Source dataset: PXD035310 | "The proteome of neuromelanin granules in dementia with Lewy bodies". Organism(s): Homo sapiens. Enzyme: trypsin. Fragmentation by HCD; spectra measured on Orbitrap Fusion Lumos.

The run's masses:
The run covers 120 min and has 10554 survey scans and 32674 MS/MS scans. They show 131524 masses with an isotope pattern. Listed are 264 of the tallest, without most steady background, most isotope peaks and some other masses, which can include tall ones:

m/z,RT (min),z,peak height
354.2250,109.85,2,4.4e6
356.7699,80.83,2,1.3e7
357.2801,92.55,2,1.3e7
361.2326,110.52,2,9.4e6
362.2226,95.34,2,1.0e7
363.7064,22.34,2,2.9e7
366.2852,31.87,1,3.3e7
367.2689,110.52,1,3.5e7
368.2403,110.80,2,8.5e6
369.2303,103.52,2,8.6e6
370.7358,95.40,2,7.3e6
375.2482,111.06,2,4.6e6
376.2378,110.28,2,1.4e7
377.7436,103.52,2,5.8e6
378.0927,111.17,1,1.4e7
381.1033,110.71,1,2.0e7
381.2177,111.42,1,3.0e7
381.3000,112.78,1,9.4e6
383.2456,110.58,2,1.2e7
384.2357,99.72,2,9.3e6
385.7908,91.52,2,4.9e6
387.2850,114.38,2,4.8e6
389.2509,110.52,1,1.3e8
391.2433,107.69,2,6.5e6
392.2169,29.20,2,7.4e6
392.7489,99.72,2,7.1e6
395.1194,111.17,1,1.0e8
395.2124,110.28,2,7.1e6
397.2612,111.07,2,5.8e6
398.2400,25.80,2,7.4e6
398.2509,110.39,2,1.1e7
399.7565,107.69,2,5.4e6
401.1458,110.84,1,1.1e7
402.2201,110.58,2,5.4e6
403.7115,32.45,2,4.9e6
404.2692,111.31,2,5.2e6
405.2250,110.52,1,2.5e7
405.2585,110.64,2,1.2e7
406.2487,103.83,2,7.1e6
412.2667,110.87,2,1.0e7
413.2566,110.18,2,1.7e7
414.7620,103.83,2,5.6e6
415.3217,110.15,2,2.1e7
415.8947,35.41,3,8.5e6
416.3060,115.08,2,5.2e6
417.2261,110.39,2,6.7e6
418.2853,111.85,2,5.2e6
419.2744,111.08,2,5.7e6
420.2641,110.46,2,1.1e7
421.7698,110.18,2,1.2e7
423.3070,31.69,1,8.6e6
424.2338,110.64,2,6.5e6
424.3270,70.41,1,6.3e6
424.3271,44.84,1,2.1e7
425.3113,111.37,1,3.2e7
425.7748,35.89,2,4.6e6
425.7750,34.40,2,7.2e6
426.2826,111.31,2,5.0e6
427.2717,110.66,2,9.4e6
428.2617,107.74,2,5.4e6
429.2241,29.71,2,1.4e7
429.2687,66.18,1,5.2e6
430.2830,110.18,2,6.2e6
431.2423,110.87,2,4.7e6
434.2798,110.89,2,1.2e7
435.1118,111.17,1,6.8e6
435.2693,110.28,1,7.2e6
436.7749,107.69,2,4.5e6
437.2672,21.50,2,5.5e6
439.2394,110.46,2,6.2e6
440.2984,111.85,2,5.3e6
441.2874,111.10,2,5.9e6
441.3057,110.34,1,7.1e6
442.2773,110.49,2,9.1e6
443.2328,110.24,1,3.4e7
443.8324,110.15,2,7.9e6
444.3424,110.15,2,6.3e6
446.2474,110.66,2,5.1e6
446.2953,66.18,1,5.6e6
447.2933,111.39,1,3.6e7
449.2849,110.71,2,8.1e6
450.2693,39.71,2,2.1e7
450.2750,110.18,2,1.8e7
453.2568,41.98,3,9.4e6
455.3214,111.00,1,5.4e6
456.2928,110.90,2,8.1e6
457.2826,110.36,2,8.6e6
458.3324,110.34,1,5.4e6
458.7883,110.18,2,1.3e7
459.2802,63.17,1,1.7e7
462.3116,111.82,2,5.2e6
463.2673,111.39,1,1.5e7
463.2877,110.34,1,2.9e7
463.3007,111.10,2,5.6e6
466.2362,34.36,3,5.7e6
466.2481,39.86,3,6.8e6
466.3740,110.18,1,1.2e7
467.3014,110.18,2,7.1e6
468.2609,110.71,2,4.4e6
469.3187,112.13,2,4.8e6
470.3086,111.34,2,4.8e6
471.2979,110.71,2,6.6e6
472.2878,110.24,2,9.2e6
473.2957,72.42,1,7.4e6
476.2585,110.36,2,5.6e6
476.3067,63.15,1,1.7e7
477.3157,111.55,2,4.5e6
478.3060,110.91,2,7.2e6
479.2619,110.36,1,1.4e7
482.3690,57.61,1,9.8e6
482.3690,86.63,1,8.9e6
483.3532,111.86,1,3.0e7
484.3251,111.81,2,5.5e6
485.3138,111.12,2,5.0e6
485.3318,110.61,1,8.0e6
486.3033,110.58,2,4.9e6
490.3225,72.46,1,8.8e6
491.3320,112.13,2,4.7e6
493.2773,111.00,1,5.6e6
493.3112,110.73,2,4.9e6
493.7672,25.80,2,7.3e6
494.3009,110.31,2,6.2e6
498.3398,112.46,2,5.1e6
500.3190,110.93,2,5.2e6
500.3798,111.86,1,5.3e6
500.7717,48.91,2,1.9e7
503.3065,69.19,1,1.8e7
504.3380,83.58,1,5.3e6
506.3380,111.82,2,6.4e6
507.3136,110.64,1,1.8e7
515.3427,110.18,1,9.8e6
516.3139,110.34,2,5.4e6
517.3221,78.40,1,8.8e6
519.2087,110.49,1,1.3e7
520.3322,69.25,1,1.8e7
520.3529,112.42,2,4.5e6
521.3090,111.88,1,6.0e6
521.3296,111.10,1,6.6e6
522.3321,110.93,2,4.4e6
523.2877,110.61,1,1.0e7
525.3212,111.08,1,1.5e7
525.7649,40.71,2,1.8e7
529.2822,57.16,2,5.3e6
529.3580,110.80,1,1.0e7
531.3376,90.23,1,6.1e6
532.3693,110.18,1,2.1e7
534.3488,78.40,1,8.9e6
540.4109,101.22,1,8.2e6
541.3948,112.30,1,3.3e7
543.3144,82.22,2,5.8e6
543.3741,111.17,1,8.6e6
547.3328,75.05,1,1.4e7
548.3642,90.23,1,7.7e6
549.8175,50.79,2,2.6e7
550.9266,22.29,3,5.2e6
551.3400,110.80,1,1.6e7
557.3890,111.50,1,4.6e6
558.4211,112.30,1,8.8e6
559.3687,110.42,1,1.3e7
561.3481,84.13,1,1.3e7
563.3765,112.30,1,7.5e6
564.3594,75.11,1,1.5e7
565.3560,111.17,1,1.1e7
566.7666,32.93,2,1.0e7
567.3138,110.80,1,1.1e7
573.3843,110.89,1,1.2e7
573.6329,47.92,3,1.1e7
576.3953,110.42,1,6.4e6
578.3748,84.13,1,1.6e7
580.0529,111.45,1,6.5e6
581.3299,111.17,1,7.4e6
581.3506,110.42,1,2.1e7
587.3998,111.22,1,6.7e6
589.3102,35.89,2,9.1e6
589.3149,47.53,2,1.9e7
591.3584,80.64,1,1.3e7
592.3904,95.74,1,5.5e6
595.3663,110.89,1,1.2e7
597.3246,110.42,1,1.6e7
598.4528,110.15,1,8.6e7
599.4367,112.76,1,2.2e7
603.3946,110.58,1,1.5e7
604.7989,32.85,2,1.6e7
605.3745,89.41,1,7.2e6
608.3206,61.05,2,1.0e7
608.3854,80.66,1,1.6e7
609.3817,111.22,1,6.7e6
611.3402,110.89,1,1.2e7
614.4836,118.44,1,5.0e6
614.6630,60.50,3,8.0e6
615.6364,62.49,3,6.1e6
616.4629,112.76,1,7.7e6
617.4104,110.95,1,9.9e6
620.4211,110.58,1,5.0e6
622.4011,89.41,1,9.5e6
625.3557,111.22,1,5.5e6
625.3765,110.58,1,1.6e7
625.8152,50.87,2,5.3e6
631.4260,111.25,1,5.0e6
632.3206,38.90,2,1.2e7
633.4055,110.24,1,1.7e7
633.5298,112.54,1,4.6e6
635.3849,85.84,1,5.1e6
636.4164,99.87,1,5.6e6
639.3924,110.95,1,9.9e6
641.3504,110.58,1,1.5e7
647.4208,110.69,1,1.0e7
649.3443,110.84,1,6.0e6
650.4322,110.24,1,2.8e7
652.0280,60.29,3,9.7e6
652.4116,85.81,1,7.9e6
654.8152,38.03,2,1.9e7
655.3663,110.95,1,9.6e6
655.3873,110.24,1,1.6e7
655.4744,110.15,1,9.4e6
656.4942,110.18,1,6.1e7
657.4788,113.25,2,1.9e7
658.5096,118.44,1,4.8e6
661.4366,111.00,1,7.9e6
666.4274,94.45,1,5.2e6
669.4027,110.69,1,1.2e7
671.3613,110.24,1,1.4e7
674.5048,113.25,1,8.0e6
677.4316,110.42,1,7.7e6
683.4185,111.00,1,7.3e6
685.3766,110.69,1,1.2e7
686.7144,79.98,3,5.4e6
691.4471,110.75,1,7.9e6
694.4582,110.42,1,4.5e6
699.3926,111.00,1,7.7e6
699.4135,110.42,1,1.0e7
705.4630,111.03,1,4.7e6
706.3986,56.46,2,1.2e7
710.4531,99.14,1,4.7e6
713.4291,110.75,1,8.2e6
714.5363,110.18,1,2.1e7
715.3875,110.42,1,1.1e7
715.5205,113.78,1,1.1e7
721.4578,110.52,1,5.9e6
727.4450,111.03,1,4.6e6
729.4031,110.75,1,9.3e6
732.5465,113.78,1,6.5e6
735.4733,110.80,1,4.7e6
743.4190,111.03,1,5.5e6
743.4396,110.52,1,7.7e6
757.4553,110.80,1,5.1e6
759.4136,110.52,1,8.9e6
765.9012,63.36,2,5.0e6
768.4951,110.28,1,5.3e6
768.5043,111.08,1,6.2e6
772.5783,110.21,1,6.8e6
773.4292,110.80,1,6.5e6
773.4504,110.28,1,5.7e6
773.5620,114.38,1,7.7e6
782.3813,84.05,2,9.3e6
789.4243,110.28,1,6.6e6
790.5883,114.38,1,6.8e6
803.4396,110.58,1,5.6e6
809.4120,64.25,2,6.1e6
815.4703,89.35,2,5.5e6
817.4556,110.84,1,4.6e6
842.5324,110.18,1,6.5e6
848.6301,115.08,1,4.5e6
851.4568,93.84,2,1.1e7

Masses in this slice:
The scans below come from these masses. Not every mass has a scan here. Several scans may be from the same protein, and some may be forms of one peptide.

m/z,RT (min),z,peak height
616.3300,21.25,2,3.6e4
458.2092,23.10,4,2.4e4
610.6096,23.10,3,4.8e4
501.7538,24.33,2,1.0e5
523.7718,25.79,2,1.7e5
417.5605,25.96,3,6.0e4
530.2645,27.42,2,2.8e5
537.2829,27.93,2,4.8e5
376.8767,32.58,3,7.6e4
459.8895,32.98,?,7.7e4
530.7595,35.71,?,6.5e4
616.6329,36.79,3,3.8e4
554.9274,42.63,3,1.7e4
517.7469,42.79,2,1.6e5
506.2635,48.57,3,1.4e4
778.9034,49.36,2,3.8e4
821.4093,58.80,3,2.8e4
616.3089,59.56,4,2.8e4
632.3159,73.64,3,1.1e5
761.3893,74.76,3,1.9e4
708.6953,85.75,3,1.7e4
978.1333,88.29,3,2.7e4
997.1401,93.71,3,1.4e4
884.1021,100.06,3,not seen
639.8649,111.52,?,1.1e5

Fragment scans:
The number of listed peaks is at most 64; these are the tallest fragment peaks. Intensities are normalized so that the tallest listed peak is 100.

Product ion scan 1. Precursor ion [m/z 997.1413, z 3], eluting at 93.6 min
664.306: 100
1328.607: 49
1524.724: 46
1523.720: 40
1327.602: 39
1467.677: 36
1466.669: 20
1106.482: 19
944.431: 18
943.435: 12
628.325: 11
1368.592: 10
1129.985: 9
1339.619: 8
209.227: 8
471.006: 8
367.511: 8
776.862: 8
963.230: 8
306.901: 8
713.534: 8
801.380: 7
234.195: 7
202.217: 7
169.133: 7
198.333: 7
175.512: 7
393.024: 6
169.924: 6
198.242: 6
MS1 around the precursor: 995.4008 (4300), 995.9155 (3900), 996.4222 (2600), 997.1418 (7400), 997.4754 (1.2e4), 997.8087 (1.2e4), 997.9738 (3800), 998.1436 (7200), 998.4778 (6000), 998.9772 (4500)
Labelled peaks: 1327.602 = y12, 664.306 = y12++, 1523.720 = y14 +PV, 628.325 = b5, 943.435 = b8 +EGE, 1106.482 = b9 +Y, 1466.669 = b12 +FNV, 1328.607 = y12 isotope, 1524.724 = y14 isotope
Likeliest peptide: [+57.0215]-LLSQEEGEYFNVPVPPEGSEANEELR, 0.35
Source protein: Protein kinase C beta type (PRKCB, P05771), if the peptide is right

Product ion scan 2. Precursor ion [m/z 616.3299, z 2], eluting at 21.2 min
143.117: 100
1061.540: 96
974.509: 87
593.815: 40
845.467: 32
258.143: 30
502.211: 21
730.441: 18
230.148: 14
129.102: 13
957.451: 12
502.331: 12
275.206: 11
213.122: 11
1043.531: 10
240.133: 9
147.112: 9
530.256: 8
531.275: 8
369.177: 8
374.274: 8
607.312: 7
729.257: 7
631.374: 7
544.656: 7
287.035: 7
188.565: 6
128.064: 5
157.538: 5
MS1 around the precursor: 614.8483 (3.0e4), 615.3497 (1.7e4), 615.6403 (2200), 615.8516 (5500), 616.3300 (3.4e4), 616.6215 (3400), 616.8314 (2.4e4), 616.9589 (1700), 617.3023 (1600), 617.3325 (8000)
Labelled peaks: 147.112 = y1 +K, 275.206 = y2 +K, 374.274 = y3 +V, 502.331 = y4 +Q, 631.374 = y5 +E, 730.441 = y6 +V, 845.467 = y7 +D, 974.509 = y8 +E, 1061.540 = y9 +S, 531.275 = y9++, 258.143 = b2 +[+57.0215]-LS, 502.211 = b4 +ED, 957.451 = b8, 129.102 = y1-H2O, 1043.531 = y9-H2O, 240.133 = b2-H2O, 369.177 = b3-H2O, 143.117 = a1, 230.148 = a2
Likeliest peptide: [+57.0215]-LSEDVEQVKK, 0.75
Source protein: Syntaxin-1B (STX1B, P61266), if the peptide is right

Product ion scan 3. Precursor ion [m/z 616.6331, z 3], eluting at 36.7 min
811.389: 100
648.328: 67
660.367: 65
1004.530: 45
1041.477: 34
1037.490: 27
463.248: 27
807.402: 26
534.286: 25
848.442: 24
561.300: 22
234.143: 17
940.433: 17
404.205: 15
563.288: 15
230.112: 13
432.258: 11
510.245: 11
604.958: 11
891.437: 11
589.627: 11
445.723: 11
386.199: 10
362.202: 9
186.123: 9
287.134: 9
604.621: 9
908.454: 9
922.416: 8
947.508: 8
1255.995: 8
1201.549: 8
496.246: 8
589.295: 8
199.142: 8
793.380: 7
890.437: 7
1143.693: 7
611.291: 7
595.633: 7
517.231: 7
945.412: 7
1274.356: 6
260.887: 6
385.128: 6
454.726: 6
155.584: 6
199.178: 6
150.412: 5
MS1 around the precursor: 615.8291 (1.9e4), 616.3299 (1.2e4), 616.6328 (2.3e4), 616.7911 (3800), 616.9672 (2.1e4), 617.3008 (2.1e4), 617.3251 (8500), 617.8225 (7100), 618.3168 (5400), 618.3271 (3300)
Labelled peaks: 234.143 = y2 +SK, 362.202 = y3 +Q, 463.248 = y4 +T, 534.286 = y5 +A, 648.328 = y6 +N, 811.389 = y7 +Y, 940.433 = y8 +E, 1041.477 = y9 +T, 186.123 = b1 +[+57.0215]-K, 432.258 = b3 +FV, 561.300 = b4 +E, 660.367 = b5 +V, 807.402 = b6 +M[+15.9949], 404.205 = b6++, 908.454 = b7 +T, 454.726 = b7++, 1037.490 = b8 +E, 793.380 = y7-H2O, 922.416 = y8-H2O, 890.437 = b7-H2O, 445.723 = b7-H2O++, 510.245 = b8-H2O++, 230.112 = int TQ, 287.134 = int NAT
Likeliest peptide: [+57.0215]-KFVEVM[+15.9949]TEYNATQSK, 0.85; else K[+57.0215]FVEVM[+15.9949]TEYNATQSK, 0.05
Source protein: Syntaxin-1B (STX1B, P61266)

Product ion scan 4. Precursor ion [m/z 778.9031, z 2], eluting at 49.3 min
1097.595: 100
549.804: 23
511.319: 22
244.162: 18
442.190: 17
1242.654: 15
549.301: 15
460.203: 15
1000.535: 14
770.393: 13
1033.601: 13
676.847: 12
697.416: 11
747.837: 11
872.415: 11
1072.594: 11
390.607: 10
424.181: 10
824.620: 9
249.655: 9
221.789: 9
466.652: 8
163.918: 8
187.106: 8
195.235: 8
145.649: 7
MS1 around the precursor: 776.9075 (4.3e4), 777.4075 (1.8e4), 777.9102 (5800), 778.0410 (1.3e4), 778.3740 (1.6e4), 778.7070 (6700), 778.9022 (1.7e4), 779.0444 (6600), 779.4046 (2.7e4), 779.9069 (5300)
Labelled peaks: 244.162 = y2 +PK, 511.319 = y5 +GPL, 697.416 = y7 +SV, 1000.535 = y10 +GM[+15.9949]V, 1097.595 = y11 +P, 549.301 = y11++, 187.106 = b2 +VS, 460.203 = b5 +EGS, 1033.601 = y11-CH4SO, 676.847 = y14-H2O++, 442.190 = b5-H2O, 770.393 = precursor-NH3++
Likeliest peptide: VSEGSPGM[+15.9949]VSVGPLPK, 0.90
Source protein: Receptor-type tyrosine-protein phosphatase-like N (PTPRN, Q16849)

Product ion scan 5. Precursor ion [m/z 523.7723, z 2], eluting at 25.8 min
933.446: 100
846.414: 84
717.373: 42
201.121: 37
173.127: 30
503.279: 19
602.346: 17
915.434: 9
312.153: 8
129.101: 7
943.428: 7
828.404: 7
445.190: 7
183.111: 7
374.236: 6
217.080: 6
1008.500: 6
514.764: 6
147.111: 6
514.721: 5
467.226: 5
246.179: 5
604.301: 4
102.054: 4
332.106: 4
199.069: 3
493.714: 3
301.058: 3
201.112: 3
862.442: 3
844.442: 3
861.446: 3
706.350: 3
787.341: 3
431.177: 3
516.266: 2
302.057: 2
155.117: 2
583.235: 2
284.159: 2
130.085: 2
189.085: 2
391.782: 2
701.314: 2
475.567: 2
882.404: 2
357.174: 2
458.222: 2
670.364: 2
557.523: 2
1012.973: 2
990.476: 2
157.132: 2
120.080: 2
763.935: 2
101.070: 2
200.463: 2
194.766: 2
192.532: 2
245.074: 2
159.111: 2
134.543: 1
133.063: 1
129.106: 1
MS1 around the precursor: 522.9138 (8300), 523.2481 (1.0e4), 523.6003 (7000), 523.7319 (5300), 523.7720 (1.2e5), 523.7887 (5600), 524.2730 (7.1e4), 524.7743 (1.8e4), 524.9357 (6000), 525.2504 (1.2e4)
Labelled peaks: 147.111 = y1 +K, 246.179 = y2 +V, 374.236 = y3 +Q, 503.279 = y4 +E, 602.346 = y5 +V, 717.373 = y6 +D, 846.414 = y7 +E, 933.446 = y8 +S, 467.226 = y8++, 201.121 = b2 +LS, 445.190 = b4 +ED, 129.101 = y1-H2O, 130.085 = y1-NH3, 828.404 = y7-H2O, 915.434 = y8-H2O, 458.222 = y8-H2O++, 183.111 = b2-H2O, 312.153 = b3-H2O, 173.127 = a2, 514.764 = precursor-H2O++, 189.085 = int SE-CO, 199.069 = int SE-H2O, 217.080 = int SE, 245.074 = int ED, 332.106 = int SED, 357.174 = int VEQ, 431.177 = int SEDV, 101.070 = Imm-Q, 102.054 = Imm-E
Likeliest peptide: LSEDVEQVK, 0.99
Source protein: Syntaxin-1B (STX1B, P61266)

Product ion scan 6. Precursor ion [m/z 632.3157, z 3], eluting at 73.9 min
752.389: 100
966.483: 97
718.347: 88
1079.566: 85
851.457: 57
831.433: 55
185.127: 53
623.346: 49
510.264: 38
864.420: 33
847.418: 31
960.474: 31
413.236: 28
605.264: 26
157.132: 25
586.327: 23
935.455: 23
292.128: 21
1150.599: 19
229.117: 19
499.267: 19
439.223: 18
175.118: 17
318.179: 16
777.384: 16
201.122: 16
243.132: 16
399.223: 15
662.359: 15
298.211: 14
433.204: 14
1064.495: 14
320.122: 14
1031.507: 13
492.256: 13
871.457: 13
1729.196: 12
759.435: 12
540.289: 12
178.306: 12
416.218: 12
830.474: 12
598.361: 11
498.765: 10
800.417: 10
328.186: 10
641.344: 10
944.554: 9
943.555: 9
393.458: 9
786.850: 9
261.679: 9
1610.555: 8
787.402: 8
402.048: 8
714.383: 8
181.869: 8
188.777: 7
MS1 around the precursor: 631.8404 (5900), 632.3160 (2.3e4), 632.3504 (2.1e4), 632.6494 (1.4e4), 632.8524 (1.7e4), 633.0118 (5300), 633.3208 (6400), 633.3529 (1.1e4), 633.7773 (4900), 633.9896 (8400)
Labelled peaks: 175.118 = y1 +R, 492.256 = y4 +M[+15.9949]VA, 662.359 = y6 +GI, 777.384 = y7 +D, 864.420 = y8 +S, 935.455 = y9 +A, 1064.495 = y10 +E, 605.264 = b4, 718.347 = b5 +I, 831.433 = b6 +L, 416.218 = b6++, 960.474 = b7 +E, 1031.507 = b8 +A, 598.361 = y6-CH4SO, 800.417 = y8-CH4SO, 871.457 = y9-CH4SO
Likeliest peptide: [+57.0215]-RFDEILEASDGIM[+15.9949]VAR, 0.40; else RFD[+57.0215]EILEASDGIM[+15.9949]VAR, 0.15; else RFDE[+57.0215]ILEASDGIM[+15.9949]VAR, 0.15
Source protein: Pyruvate kinase PKM (PKM, P14618), if the peptide is right

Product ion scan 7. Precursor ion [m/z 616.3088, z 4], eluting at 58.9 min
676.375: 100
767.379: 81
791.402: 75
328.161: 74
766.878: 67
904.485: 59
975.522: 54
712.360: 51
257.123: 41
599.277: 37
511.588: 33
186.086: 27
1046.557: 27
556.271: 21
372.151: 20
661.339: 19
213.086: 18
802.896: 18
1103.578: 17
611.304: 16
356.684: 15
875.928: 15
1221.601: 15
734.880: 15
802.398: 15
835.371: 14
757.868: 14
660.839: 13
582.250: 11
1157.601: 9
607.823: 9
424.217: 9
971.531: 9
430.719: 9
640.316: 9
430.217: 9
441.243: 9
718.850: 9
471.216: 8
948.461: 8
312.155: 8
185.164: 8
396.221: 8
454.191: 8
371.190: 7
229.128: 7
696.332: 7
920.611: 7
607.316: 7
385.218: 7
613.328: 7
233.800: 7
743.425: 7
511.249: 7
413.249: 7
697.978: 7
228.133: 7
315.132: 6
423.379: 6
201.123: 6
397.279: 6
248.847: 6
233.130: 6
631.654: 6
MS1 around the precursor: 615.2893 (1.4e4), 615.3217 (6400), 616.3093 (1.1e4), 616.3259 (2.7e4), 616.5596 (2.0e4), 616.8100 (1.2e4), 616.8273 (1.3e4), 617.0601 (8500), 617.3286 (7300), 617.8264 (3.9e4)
Labelled peaks: 385.218 = y3 +HTK, 613.328 = y5 +ID, 1221.601 = y10, 611.304 = y10++, 660.839 = y11++ +V, 766.878 = y13++ +PD, 511.588 = y13+++, 802.398 = y14++ +A, 186.086 = b3 +GGA, 372.151 = b4 +E[+57.0215], 471.216 = b5 +V, 599.277 = b6 +Q, 712.360 = b7 +I, 1157.601 = y10-CH4SO, 734.880 = y13-CH4SO++, 757.868 = y13-H2O++, 582.250 = b6-NH3, 312.155 = int PDV, 661.339 = y11++ isotope, 767.379 = y13++ isotope, 802.896 = y14++ isotope
Likeliest peptide: GGAE[+57.0215]VQIFAPDVPQM[+15.9949]HVIDHTK, 0.65
Source protein: Glutamine amidotransferase-like class 1 domain-containing protein 3, mitochondrial (GATD3, P0DPI2), if the peptide is right

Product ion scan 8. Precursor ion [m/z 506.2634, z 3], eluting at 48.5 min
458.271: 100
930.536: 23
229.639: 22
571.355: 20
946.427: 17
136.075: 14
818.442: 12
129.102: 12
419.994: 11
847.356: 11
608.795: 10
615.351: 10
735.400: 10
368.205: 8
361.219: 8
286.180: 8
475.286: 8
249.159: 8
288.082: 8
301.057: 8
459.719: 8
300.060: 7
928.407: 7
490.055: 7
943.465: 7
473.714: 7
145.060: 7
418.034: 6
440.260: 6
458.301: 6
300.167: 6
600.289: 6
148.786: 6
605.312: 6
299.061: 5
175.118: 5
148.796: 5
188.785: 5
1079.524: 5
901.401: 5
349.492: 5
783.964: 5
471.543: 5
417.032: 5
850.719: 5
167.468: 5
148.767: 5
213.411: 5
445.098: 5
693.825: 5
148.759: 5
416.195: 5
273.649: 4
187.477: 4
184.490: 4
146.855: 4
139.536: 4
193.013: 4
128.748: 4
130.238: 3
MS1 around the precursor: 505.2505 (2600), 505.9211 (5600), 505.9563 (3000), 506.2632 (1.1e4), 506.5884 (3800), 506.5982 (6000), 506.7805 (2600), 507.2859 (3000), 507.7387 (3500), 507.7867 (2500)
Labelled peaks: 175.118 = y1 +R, 361.219 = y3 +SV, 458.271 = y4 +P, 229.639 = y4++, 571.355 = y5 +L, 286.180 = y5++, 930.536 = y8 +PYV, 615.351 = y11++ +NGK, 288.082 = b2 +[+57.0215]-DD, 847.356 = b7, 946.427 = b8 +V, 473.714 = b8++, 440.260 = y4-H2O, 928.407 = b8-H2O, 145.060 = a1, 300.167 = int NGK, 136.075 = Imm-Y
Likeliest peptide: [+57.0215]-DDNGKPYVLPSVR, 0.35; else DD[+57.0215]NGKPYVLPSVR, 0.20; else D[+57.0215]DNGKPYVLPSVR, 0.20
Source protein: Aspartate aminotransferase, mitochondrial (GOT2, P00505), if the peptide is right

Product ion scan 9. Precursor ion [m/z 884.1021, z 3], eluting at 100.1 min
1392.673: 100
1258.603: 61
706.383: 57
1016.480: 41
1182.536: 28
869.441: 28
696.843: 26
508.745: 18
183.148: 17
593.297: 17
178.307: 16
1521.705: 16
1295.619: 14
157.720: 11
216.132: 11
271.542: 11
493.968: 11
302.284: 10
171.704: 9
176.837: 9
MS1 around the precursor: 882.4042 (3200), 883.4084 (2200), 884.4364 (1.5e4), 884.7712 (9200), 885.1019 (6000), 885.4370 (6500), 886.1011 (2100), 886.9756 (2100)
Labelled peaks: 1182.536 = y9, 1295.619 = y10 +I, 1392.673 = y11 +P, 696.843 = y11++, 1521.705 = y12 +E, 593.297 = b5, 706.383 = b6 +I, 869.441 = b7 +Y, 1016.480 = b8 +M[+15.9949], 508.745 = b8++, 1258.603 = b10 +IE
Likeliest peptide: [+57.0215]-HGLEVIYM[+15.9949]IEPIDEYC[+57.0215]VQQLK, 0.25; else H[+57.0215]GLEVIYM[+15.9949]IEPIDEYC[+57.0215]VQQLK, 0.10
Source protein: Heat shock protein HSP 90-alpha (HSP90AA1, P07900), if the peptide is right

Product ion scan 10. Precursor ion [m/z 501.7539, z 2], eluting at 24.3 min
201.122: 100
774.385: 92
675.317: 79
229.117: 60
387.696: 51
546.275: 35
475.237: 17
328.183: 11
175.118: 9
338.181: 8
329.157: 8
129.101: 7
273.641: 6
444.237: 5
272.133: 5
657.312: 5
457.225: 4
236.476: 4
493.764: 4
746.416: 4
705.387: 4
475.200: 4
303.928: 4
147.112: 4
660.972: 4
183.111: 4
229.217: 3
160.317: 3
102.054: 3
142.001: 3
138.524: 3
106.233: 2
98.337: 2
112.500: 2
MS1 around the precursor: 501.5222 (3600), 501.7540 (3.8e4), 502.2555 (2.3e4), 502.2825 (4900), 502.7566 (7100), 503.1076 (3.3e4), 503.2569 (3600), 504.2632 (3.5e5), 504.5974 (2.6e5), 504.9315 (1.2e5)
Labelled peaks: 175.118 = y1 +R, 338.181 = y2 +Y, 475.237 = y3 +H, 546.275 = y4 +A, 273.641 = y4++, 675.317 = y5 +E, 774.385 = y6 +V, 387.696 = y6++, 444.237 = y7++ +I, 229.117 = b2 +DI, 328.183 = b3 +V, 457.225 = b4 +E, 657.312 = y5-H2O, 329.157 = y5-H2O++, 201.122 = a2, 102.054 = Imm-E
Likeliest peptide: DIVEAHYR, 0.99
Source protein: Glutamine synthetase (GLUL, P15104)

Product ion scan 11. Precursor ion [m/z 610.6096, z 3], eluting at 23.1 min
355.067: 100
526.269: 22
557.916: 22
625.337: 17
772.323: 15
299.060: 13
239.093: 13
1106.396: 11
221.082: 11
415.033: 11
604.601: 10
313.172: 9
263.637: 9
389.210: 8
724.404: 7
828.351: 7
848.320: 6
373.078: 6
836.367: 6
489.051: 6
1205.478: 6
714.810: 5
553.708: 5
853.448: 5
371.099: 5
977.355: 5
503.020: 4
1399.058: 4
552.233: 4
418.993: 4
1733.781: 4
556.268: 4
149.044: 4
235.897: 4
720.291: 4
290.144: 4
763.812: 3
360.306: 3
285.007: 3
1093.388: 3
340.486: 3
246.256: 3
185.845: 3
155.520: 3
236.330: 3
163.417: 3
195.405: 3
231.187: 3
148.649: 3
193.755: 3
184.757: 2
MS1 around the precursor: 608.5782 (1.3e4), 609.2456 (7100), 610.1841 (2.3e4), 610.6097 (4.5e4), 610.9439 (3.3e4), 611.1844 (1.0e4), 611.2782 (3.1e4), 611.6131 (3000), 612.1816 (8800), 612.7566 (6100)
Labelled peaks: 290.144 = y2 +DR, 389.210 = y3 +V, 526.269 = y4 +H, 263.637 = y4++, 625.337 = y5 +V, 313.172 = y5++, 724.404 = y6 +V, 853.448 = y7 +E, 556.268 = y9++ +EE, 714.810 = y12++ +SDD, 772.323 = y13++ +D, 836.367 = y14++ +K, 557.916 = y14+++, 848.320 = b8, 977.355 = b9 +E, 1106.396 = b10 +E, 553.708 = b10++, 1205.478 = b11 +V, 828.351 = b15++, 763.812 = y13-NH3++, 604.601 = precursor-H2O+++
Likeliest peptide: SAKDSDDEEEVVHVDR, 0.99
Source protein: Syntaxin-1B (STX1B, P61266)

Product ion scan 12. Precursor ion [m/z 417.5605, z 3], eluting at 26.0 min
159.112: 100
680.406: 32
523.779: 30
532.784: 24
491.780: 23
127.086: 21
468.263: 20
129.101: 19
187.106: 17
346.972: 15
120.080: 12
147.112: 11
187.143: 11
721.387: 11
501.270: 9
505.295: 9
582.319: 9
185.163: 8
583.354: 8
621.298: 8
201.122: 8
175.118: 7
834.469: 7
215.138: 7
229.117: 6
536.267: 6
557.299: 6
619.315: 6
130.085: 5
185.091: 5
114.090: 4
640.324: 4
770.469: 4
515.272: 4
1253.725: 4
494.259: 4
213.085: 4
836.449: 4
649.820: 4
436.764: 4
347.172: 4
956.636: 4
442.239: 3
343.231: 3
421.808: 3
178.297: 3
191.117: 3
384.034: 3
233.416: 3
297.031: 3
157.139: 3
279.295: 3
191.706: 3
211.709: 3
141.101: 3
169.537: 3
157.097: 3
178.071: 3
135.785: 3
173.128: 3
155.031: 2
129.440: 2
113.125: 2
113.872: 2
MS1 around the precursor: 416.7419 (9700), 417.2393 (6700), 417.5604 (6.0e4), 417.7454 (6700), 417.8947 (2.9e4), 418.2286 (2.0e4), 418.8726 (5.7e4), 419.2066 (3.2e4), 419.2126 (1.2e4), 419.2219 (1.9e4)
Labelled peaks: 147.112 = y1 +K, 536.267 = y4 +EM[+15.9949]I, 721.387 = y5 +K[+57.0215], 834.469 = y6 +L, 468.263 = y7++ +T, 532.784 = y8++ +E, 582.319 = y9++ +V, 187.106 = b2 +SV, 129.101 = y1-H2O, 130.085 = y1-NH3, 343.231 = y3-CH4SO, 770.469 = y6-CH4SO, 523.779 = y8-H2O++, 159.112 = a2, 187.143 = int TL-CO, 201.122 = int VE-CO, 215.138 = int TL, 229.117 = int VE
Likeliest peptide: SVETLK[+57.0215]EM[+15.9949]IK, 0.70
Source protein: Pyruvate kinase PKM (PKM, P14618), if the peptide is right

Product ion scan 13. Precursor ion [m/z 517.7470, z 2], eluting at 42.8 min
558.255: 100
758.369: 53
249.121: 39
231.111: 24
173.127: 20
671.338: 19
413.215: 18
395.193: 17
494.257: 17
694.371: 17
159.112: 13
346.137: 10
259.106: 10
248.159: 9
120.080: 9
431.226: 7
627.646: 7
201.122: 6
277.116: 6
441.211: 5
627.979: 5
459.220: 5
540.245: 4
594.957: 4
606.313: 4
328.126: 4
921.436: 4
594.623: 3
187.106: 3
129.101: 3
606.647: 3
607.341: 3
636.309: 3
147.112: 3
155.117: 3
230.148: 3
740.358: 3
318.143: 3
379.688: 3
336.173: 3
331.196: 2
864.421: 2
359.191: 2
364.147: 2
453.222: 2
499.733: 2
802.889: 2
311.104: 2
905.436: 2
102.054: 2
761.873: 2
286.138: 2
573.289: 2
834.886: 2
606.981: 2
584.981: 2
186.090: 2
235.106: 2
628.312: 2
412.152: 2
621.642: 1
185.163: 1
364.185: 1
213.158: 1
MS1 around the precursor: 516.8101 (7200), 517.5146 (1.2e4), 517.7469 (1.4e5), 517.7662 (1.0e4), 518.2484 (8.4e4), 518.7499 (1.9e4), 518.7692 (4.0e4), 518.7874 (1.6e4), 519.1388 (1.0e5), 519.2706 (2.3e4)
Labelled peaks: 147.112 = y1 +K, 248.159 = y2 +T, 395.193 = y3 +M[+15.9949], 558.255 = y4 +Y, 671.338 = y5 +I, 336.173 = y5++, 758.369 = y6 +S, 379.688 = y6++, 905.436 = y7 +F, 453.222 = y7++, 277.116 = b2 +EF, 364.147 = b3 +S, 129.101 = y1-H2O, 230.148 = y2-H2O, 331.196 = y3-CH4SO, 494.257 = y4-CH4SO, 540.245 = y4-H2O, 607.341 = y5-CH4SO, 694.371 = y6-CH4SO, 740.358 = y6-H2O, 259.106 = b2-H2O, 346.137 = b3-H2O, 459.220 = b4-H2O, 102.054 = a1, 249.121 = a2, 173.127 = int SI-CO, 201.122 = int SI, 235.106 = int FS, 311.104 = int YM[+15.9949], 364.185 = int SIY, 412.152 = int YM[+15.9949]T, 120.080 = Imm-F
Likeliest peptide: EFSIYM[+15.9949]TK, 0.99
Source protein: Aspartate aminotransferase, mitochondrial (GOT2, P00505)

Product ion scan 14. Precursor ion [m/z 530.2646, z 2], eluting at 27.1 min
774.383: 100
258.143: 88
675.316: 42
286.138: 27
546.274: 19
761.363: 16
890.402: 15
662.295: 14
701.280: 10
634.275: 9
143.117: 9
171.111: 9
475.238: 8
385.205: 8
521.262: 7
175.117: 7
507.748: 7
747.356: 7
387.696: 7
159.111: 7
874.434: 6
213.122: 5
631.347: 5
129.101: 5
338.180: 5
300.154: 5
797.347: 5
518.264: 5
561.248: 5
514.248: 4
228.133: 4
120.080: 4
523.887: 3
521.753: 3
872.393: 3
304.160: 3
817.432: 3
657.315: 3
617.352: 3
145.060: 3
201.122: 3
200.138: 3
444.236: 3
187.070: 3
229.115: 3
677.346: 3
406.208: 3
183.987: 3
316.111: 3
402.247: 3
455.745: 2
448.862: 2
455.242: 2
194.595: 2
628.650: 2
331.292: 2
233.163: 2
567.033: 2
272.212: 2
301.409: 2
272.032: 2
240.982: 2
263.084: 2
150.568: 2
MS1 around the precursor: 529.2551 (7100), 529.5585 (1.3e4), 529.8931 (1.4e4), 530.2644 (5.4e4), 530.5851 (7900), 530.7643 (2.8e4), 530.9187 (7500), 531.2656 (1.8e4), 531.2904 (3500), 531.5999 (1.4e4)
Relative to scan 10, this peptide measures about 57.02 Da heavier. Shared peaks include that scan's y1, y2, y3, y4, y5, y6, y6++ and y7++. Moved by the same mass: scan 10's b2 to 286.138, b3 to 385.205, b4 to 514.248.
Labelled peaks: 175.117 = y1 +R, 338.180 = y2 +Y, 475.238 = y3 +H, 546.274 = y4 +A, 675.316 = y5 +E, 774.383 = y6 +V, 387.696 = y6++, 444.236 = y7++ +I, 286.138 = b2 +[+57.0215]-DI, 385.205 = b3 +V, 514.248 = b4 +E, 145.060 = a1, 258.143 = a2, 201.122 = int VE-CO, 229.115 = int VE, 300.154 = int VEA
Likeliest peptide: [+57.0215]-DIVEAHYR, 0.65; else D[+57.0215]IVEAHYR, 0.20
Source protein: Glutamine synthetase (GLUL, P15104)

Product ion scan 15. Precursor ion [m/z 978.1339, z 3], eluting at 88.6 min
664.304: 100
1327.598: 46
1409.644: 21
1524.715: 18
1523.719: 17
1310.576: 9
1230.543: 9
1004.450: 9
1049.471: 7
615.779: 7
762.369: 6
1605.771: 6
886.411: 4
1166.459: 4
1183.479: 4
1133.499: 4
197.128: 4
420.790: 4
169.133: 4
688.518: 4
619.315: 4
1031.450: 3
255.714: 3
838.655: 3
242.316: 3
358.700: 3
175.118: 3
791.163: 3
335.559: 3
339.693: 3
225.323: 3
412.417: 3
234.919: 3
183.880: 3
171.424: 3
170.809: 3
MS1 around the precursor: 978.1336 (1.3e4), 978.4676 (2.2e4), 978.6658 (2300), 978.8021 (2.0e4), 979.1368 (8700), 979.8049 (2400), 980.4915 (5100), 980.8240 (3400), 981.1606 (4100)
Labelled peaks: 175.118 = y1 +R, 1004.450 = y9, 1133.499 = y10 +E, 1230.543 = y11 +P, 615.779 = y11++, 1327.598 = y12 +P, 664.304 = y12++, 1523.719 = y14 +PV, 762.369 = y14++, 886.411 = b8, 1049.471 = b9 +Y, 1310.576 = b11 +FN, 1409.644 = b12 +V, 1605.771 = b14 +PV, 1031.450 = b9-H2O, 169.133 = int VP-CO, 197.128 = int VP, 1524.715 = y14 isotope
Likeliest peptide: LLSQEEGEYFNVPVPPEGSEANEELR, 0.90
Source protein: Protein kinase C beta type (PRKCB, P05771)

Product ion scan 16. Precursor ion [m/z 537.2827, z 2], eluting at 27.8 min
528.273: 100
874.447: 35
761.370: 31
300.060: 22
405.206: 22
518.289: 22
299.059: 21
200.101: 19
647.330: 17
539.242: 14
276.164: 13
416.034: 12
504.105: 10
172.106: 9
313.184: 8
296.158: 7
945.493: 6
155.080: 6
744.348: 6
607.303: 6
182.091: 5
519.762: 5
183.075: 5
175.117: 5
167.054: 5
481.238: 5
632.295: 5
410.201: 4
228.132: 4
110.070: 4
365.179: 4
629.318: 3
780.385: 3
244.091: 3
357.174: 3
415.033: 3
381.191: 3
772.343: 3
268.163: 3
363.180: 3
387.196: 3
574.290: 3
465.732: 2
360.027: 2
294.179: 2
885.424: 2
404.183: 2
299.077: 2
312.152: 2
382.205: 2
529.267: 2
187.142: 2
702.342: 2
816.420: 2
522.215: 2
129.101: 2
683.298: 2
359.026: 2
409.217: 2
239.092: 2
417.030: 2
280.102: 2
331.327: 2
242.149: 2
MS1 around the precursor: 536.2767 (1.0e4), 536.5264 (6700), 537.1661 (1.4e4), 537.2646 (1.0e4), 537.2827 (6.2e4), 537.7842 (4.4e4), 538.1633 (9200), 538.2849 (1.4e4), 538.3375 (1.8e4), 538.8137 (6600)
Labelled peaks: 175.117 = y1 +R, 276.164 = y2 +T, 405.206 = y3 +E, 518.289 = y4 +I, 647.330 = y5 +E, 761.370 = y6 +N, 381.191 = y6++, 874.447 = y7 +L, 945.493 = y8 +A, 200.101 = b2 +QA, 313.184 = b3 +L, 387.196 = y3-H2O, 629.318 = y5-H2O, 744.348 = y6-NH3, 182.091 = b2-H2O, 183.075 = b2-NH3, 296.158 = b3-NH3, 409.217 = b4-H2O, 410.201 = b4-NH3, 539.242 = b5-NH3, 780.385 = b7-H2O, 172.106 = a2, 528.273 = precursor-H2O++, 228.132 = int LN, 244.091 = int NE, 357.174 = int LNE
Likeliest peptide: QALNEIETR, 0.99
Source protein: Syntaxin-1B (STX1B, P61266)

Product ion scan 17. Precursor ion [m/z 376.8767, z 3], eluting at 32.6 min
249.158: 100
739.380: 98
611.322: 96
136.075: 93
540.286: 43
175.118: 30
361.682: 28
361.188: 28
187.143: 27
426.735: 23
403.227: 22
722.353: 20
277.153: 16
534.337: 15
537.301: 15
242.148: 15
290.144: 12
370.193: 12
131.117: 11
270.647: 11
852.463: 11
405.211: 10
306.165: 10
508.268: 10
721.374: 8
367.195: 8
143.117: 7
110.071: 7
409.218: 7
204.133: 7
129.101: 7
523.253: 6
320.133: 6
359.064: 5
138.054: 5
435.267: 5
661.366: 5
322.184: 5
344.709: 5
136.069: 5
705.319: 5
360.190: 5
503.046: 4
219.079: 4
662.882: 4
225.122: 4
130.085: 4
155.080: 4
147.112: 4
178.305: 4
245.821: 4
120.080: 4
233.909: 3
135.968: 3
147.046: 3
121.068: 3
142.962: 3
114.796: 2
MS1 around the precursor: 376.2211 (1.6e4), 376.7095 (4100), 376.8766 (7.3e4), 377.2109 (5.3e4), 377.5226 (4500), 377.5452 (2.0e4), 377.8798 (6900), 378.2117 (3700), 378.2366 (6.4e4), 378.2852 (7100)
Labelled peaks: 175.118 = y1 +R, 290.144 = y2 +D, 403.227 = y3 +I, 540.286 = y4 +H, 270.647 = y4++, 611.322 = y5 +A, 306.165 = y5++, 739.380 = y6 +Q, 370.193 = y6++, 852.463 = y7 +I, 426.735 = y7++, 508.268 = y8++ +Y, 277.153 = b2 +IY, 721.374 = y6-H2O, 722.353 = y6-NH3, 361.188 = y6-H2O++, 361.682 = y6-NH3++, 249.158 = a2, 242.148 = int IQ, 322.184 = int AHI, 405.211 = int YIQ, 110.071 = Imm-H, 136.075 = Imm-Y
Likeliest peptide: IYIQAHIDR, 0.99
Source protein: Protein kinase C beta type (PRKCB, P05771)

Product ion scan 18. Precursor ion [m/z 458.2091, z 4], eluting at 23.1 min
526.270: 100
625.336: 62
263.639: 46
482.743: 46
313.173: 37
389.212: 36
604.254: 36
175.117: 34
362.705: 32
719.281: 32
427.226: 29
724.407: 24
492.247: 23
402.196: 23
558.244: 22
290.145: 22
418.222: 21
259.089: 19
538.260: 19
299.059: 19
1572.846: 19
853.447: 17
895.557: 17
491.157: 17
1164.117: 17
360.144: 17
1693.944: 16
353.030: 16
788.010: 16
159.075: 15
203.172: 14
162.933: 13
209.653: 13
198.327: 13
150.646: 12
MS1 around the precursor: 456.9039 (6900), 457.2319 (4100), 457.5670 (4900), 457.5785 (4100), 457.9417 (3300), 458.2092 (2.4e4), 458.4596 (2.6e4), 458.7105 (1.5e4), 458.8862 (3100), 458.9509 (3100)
The same neutral mass as scan 11, at another charge and at about the same time. The peaks in common include scan 11's y2, y3, y4, y4++, y5, y5++, y6 and y7.
Labelled peaks: 175.117 = y1 +R, 290.145 = y2 +D, 389.212 = y3 +V, 526.270 = y4 +H, 263.639 = y4++, 625.336 = y5 +V, 313.173 = y5++, 724.407 = y6 +V, 362.705 = y6++, 853.447 = y7 +E, 427.226 = y7++, 159.075 = b2 +SA, 402.196 = b4 +KD, 604.254 = b6 +SD, 719.281 = b7 +D, 360.144 = b7++, 418.222 = y7-H2O++, 482.743 = y8-H2O++, 259.089 = int EE
Likeliest peptide: SAKDSDDEEEVVHVDR, 0.99
Source protein: Syntaxin-1B (STX1B, P61266)

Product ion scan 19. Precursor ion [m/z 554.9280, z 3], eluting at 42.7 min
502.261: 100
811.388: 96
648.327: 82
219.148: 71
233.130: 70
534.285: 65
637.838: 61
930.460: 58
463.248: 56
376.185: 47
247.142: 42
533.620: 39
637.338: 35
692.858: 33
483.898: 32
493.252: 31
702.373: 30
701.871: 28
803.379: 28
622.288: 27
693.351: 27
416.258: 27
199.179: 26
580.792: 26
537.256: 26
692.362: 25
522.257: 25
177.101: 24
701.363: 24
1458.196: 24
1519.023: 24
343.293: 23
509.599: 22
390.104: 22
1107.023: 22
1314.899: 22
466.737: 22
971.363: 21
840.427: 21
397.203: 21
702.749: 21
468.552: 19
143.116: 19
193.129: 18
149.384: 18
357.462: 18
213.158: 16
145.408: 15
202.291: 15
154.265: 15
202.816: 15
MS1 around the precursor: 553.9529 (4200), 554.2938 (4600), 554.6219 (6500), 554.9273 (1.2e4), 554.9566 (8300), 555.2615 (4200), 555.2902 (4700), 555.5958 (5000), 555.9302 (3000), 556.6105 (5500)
Against scan 3, this peptide measures about 185.12 Da lighter. Shared peaks include scan 3's y4, y5, y6 and y7. Moved by the same mass: that scan's b3 to 247.142 (b2 here), b4 to 376.185 (b3 here), b6 to 622.288 (b5 here).
Labelled peaks: 463.248 = y4, 534.285 = y5 +A, 648.327 = y6 +N, 811.388 = y7 +Y, 247.142 = b2 +FV, 376.185 = b3 +E, 622.288 = b5 +VM[+15.9949], 219.148 = a2
Likeliest peptide: FVEVM[+15.9949]TEYNATQSK, 0.99
Source protein: Syntaxin-1B (STX1B, P61266)

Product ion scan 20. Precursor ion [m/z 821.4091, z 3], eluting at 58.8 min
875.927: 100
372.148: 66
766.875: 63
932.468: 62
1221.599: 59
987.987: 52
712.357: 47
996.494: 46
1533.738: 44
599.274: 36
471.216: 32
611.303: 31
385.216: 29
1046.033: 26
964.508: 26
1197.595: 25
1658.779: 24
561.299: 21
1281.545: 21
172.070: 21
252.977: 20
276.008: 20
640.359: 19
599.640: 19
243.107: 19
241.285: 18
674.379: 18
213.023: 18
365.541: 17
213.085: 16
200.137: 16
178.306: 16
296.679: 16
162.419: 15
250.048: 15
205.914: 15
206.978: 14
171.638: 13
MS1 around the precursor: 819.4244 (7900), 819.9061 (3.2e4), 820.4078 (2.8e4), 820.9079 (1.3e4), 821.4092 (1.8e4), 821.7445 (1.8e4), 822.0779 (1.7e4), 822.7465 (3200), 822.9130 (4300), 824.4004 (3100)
Labelled peaks: 385.216 = y3 +HTK, 996.494 = y8, 1221.599 = y10 +PQ, 611.303 = y10++, 766.875 = y13++ +PDV, 875.927 = y15++ +FA, 932.468 = y16++ +I, 1046.033 = y18++ +VQ, 172.070 = b2 +[+57.0215]-GG, 243.107 = b3 +A, 372.148 = b4 +E, 471.216 = b5 +V, 599.274 = b6 +Q, 712.357 = b7 +I, 987.987 = y17-NH3++, 213.085 = int PD
Likeliest peptide: [+57.0215]-GGAEVQIFAPDVPQM[+15.9949]HVIDHTK, 0.55; else [+57.0215]-GGAEVQIFAPDVP[+15.9949]QMHVIDHTK, 0.10; else [+57.0215]-GGAEVQIFAPDVPQMH[+15.9949]VIDHTK, 0.05
Source protein: Glutamine amidotransferase-like class 1 domain-containing protein 3, mitochondrial (GATD3, P0DPI2), if the peptide is right

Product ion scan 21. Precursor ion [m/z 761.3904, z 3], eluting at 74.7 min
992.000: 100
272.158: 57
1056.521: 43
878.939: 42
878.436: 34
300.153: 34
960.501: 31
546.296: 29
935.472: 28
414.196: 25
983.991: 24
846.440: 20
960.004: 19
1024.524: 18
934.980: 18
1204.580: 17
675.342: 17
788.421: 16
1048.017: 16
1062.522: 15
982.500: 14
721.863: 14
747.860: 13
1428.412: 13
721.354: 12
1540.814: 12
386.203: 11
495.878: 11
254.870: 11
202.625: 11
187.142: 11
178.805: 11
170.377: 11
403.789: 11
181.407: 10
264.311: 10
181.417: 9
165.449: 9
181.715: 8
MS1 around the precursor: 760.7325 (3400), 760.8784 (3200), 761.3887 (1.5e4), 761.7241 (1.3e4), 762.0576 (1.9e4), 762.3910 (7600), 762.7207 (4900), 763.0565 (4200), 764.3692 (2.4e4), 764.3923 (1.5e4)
Labelled peaks: 546.296 = y5, 675.342 = y6 +E, 788.421 = y7 +L, 721.354 = y12++, 878.436 = y15++ +SNL, 934.980 = y16++ +L, 992.000 = y17++ +N, 1056.521 = y18++ +E, 300.153 = b2 +[+57.0215]-IE, 414.196 = b3 +N, 747.860 = b12++, 846.440 = y15-CH4SO++, 960.004 = y17-CH4SO++, 1024.524 = y18-CH4SO++, 1048.017 = y18-NH3++, 272.158 = a2, 386.203 = a3, 878.939 = y15++ isotope, 960.501 = y17-CH4SO++ isotope
Likeliest peptide: [+57.0215]-IENLSNLHQLQM[+15.9949]LELGSNR, 0.75
Source protein: Protein phosphatase 1 regulatory subunit 7 (PPP1R7, Q15435), if the peptide is right

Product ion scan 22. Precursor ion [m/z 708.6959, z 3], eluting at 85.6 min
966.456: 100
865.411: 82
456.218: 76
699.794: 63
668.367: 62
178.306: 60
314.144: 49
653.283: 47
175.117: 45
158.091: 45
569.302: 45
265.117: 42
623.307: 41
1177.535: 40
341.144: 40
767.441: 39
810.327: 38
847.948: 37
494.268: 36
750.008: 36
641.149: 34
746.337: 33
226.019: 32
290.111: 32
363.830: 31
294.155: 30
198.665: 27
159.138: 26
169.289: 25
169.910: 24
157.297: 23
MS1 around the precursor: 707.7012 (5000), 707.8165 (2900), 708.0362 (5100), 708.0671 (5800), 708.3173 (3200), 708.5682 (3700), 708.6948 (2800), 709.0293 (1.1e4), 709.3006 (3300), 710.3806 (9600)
Labelled peaks: 175.117 = y1 +R, 494.268 = y4 +TFA, 623.307 = y5 +E, 865.411 = y7 +NQ, 966.456 = y8 +T, 314.144 = b3 +[+57.0215]-GAQ, 456.218 = b5 +AA, 569.302 = b6 +I, 668.367 = b7 +V, 767.441 = b8 +V, 1177.535 = y10-NH3, 158.091 = a2
Likeliest peptide: [+57.0215]-GAQAAIVVYDITNQETFAR, 0.70
Source protein: Ras-related protein Rab-5B (RAB5B, P61020), if the peptide is right

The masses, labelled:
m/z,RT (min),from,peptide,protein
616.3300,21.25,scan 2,[+57.0215]-LSEDVEQVKK (uncertain),"STX1B, if the peptide is right"
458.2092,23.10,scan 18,SAKDSDDEEEVVHVDR,STX1B
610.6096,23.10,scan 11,SAKDSDDEEEVVHVDR,STX1B
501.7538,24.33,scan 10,DIVEAHYR,GLUL
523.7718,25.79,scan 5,LSEDVEQVK,STX1B
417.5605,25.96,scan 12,SVETLK[+57.0215]EM[+15.9949]IK (uncertain),"PKM, if the peptide is right"
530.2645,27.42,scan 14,[+57.0215]-DIVEAHYR (site uncertain),GLUL
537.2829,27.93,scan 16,QALNEIETR,STX1B
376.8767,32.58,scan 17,IYIQAHIDR,PRKCB
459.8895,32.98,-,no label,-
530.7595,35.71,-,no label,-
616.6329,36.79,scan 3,[+57.0215]-KFVEVM[+15.9949]TEYNATQSK (site uncertain),STX1B
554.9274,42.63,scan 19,FVEVM[+15.9949]TEYNATQSK,STX1B
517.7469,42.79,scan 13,EFSIYM[+15.9949]TK,GOT2
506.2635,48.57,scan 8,[+57.0215]-DDNGKPYVLPSVR (only a guess),"GOT2, if the peptide is right"
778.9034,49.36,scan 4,VSEGSPGM[+15.9949]VSVGPLPK,PTPRN
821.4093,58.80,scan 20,[+57.0215]-GGAEVQIFAPDVPQM[+15.9949]HVIDHTK (uncertain),"GATD3, if the peptide is right"
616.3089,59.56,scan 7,GGAE[+57.0215]VQIFAPDVPQM[+15.9949]HVIDHTK (uncertain),"GATD3, if the peptide is right"
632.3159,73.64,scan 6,[+57.0215]-RFDEILEASDGIM[+15.9949]VAR (only a guess),"PKM, if the peptide is right"
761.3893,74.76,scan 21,[+57.0215]-IENLSNLHQLQM[+15.9949]LELGSNR (uncertain),"PPP1R7, if the peptide is right"
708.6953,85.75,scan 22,[+57.0215]-GAQAAIVVYDITNQETFAR (uncertain),"RAB5B, if the peptide is right"
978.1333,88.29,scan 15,LLSQEEGEYFNVPVPPEGSEANEELR,PRKCB
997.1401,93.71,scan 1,[+57.0215]-LLSQEEGEYFNVPVPPEGSEANEELR (only a guess),"PRKCB, if the peptide is right"
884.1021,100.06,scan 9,[+57.0215]-HGLEVIYM[+15.9949]IEPIDEYC[+57.0215]VQQLK (only a guess),"HSP90AA1, if the peptide is right"
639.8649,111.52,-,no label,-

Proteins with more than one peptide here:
- Scans 3, 5, 11, 16, 18 and 19: 5 peptides of Syntaxin-1B (STX1B, P61266). These scans cover residues 10-25, 46-54, 125-139 and 189-197 of its 288 residues. Scan 2 may belong here too.
- Scans 15 and 17: 2 peptides of Protein kinase C beta type (PRKCB, P05771). These scans cover residues 162-170 and 277-302 of its 671 residues. Scan 1 may belong here too.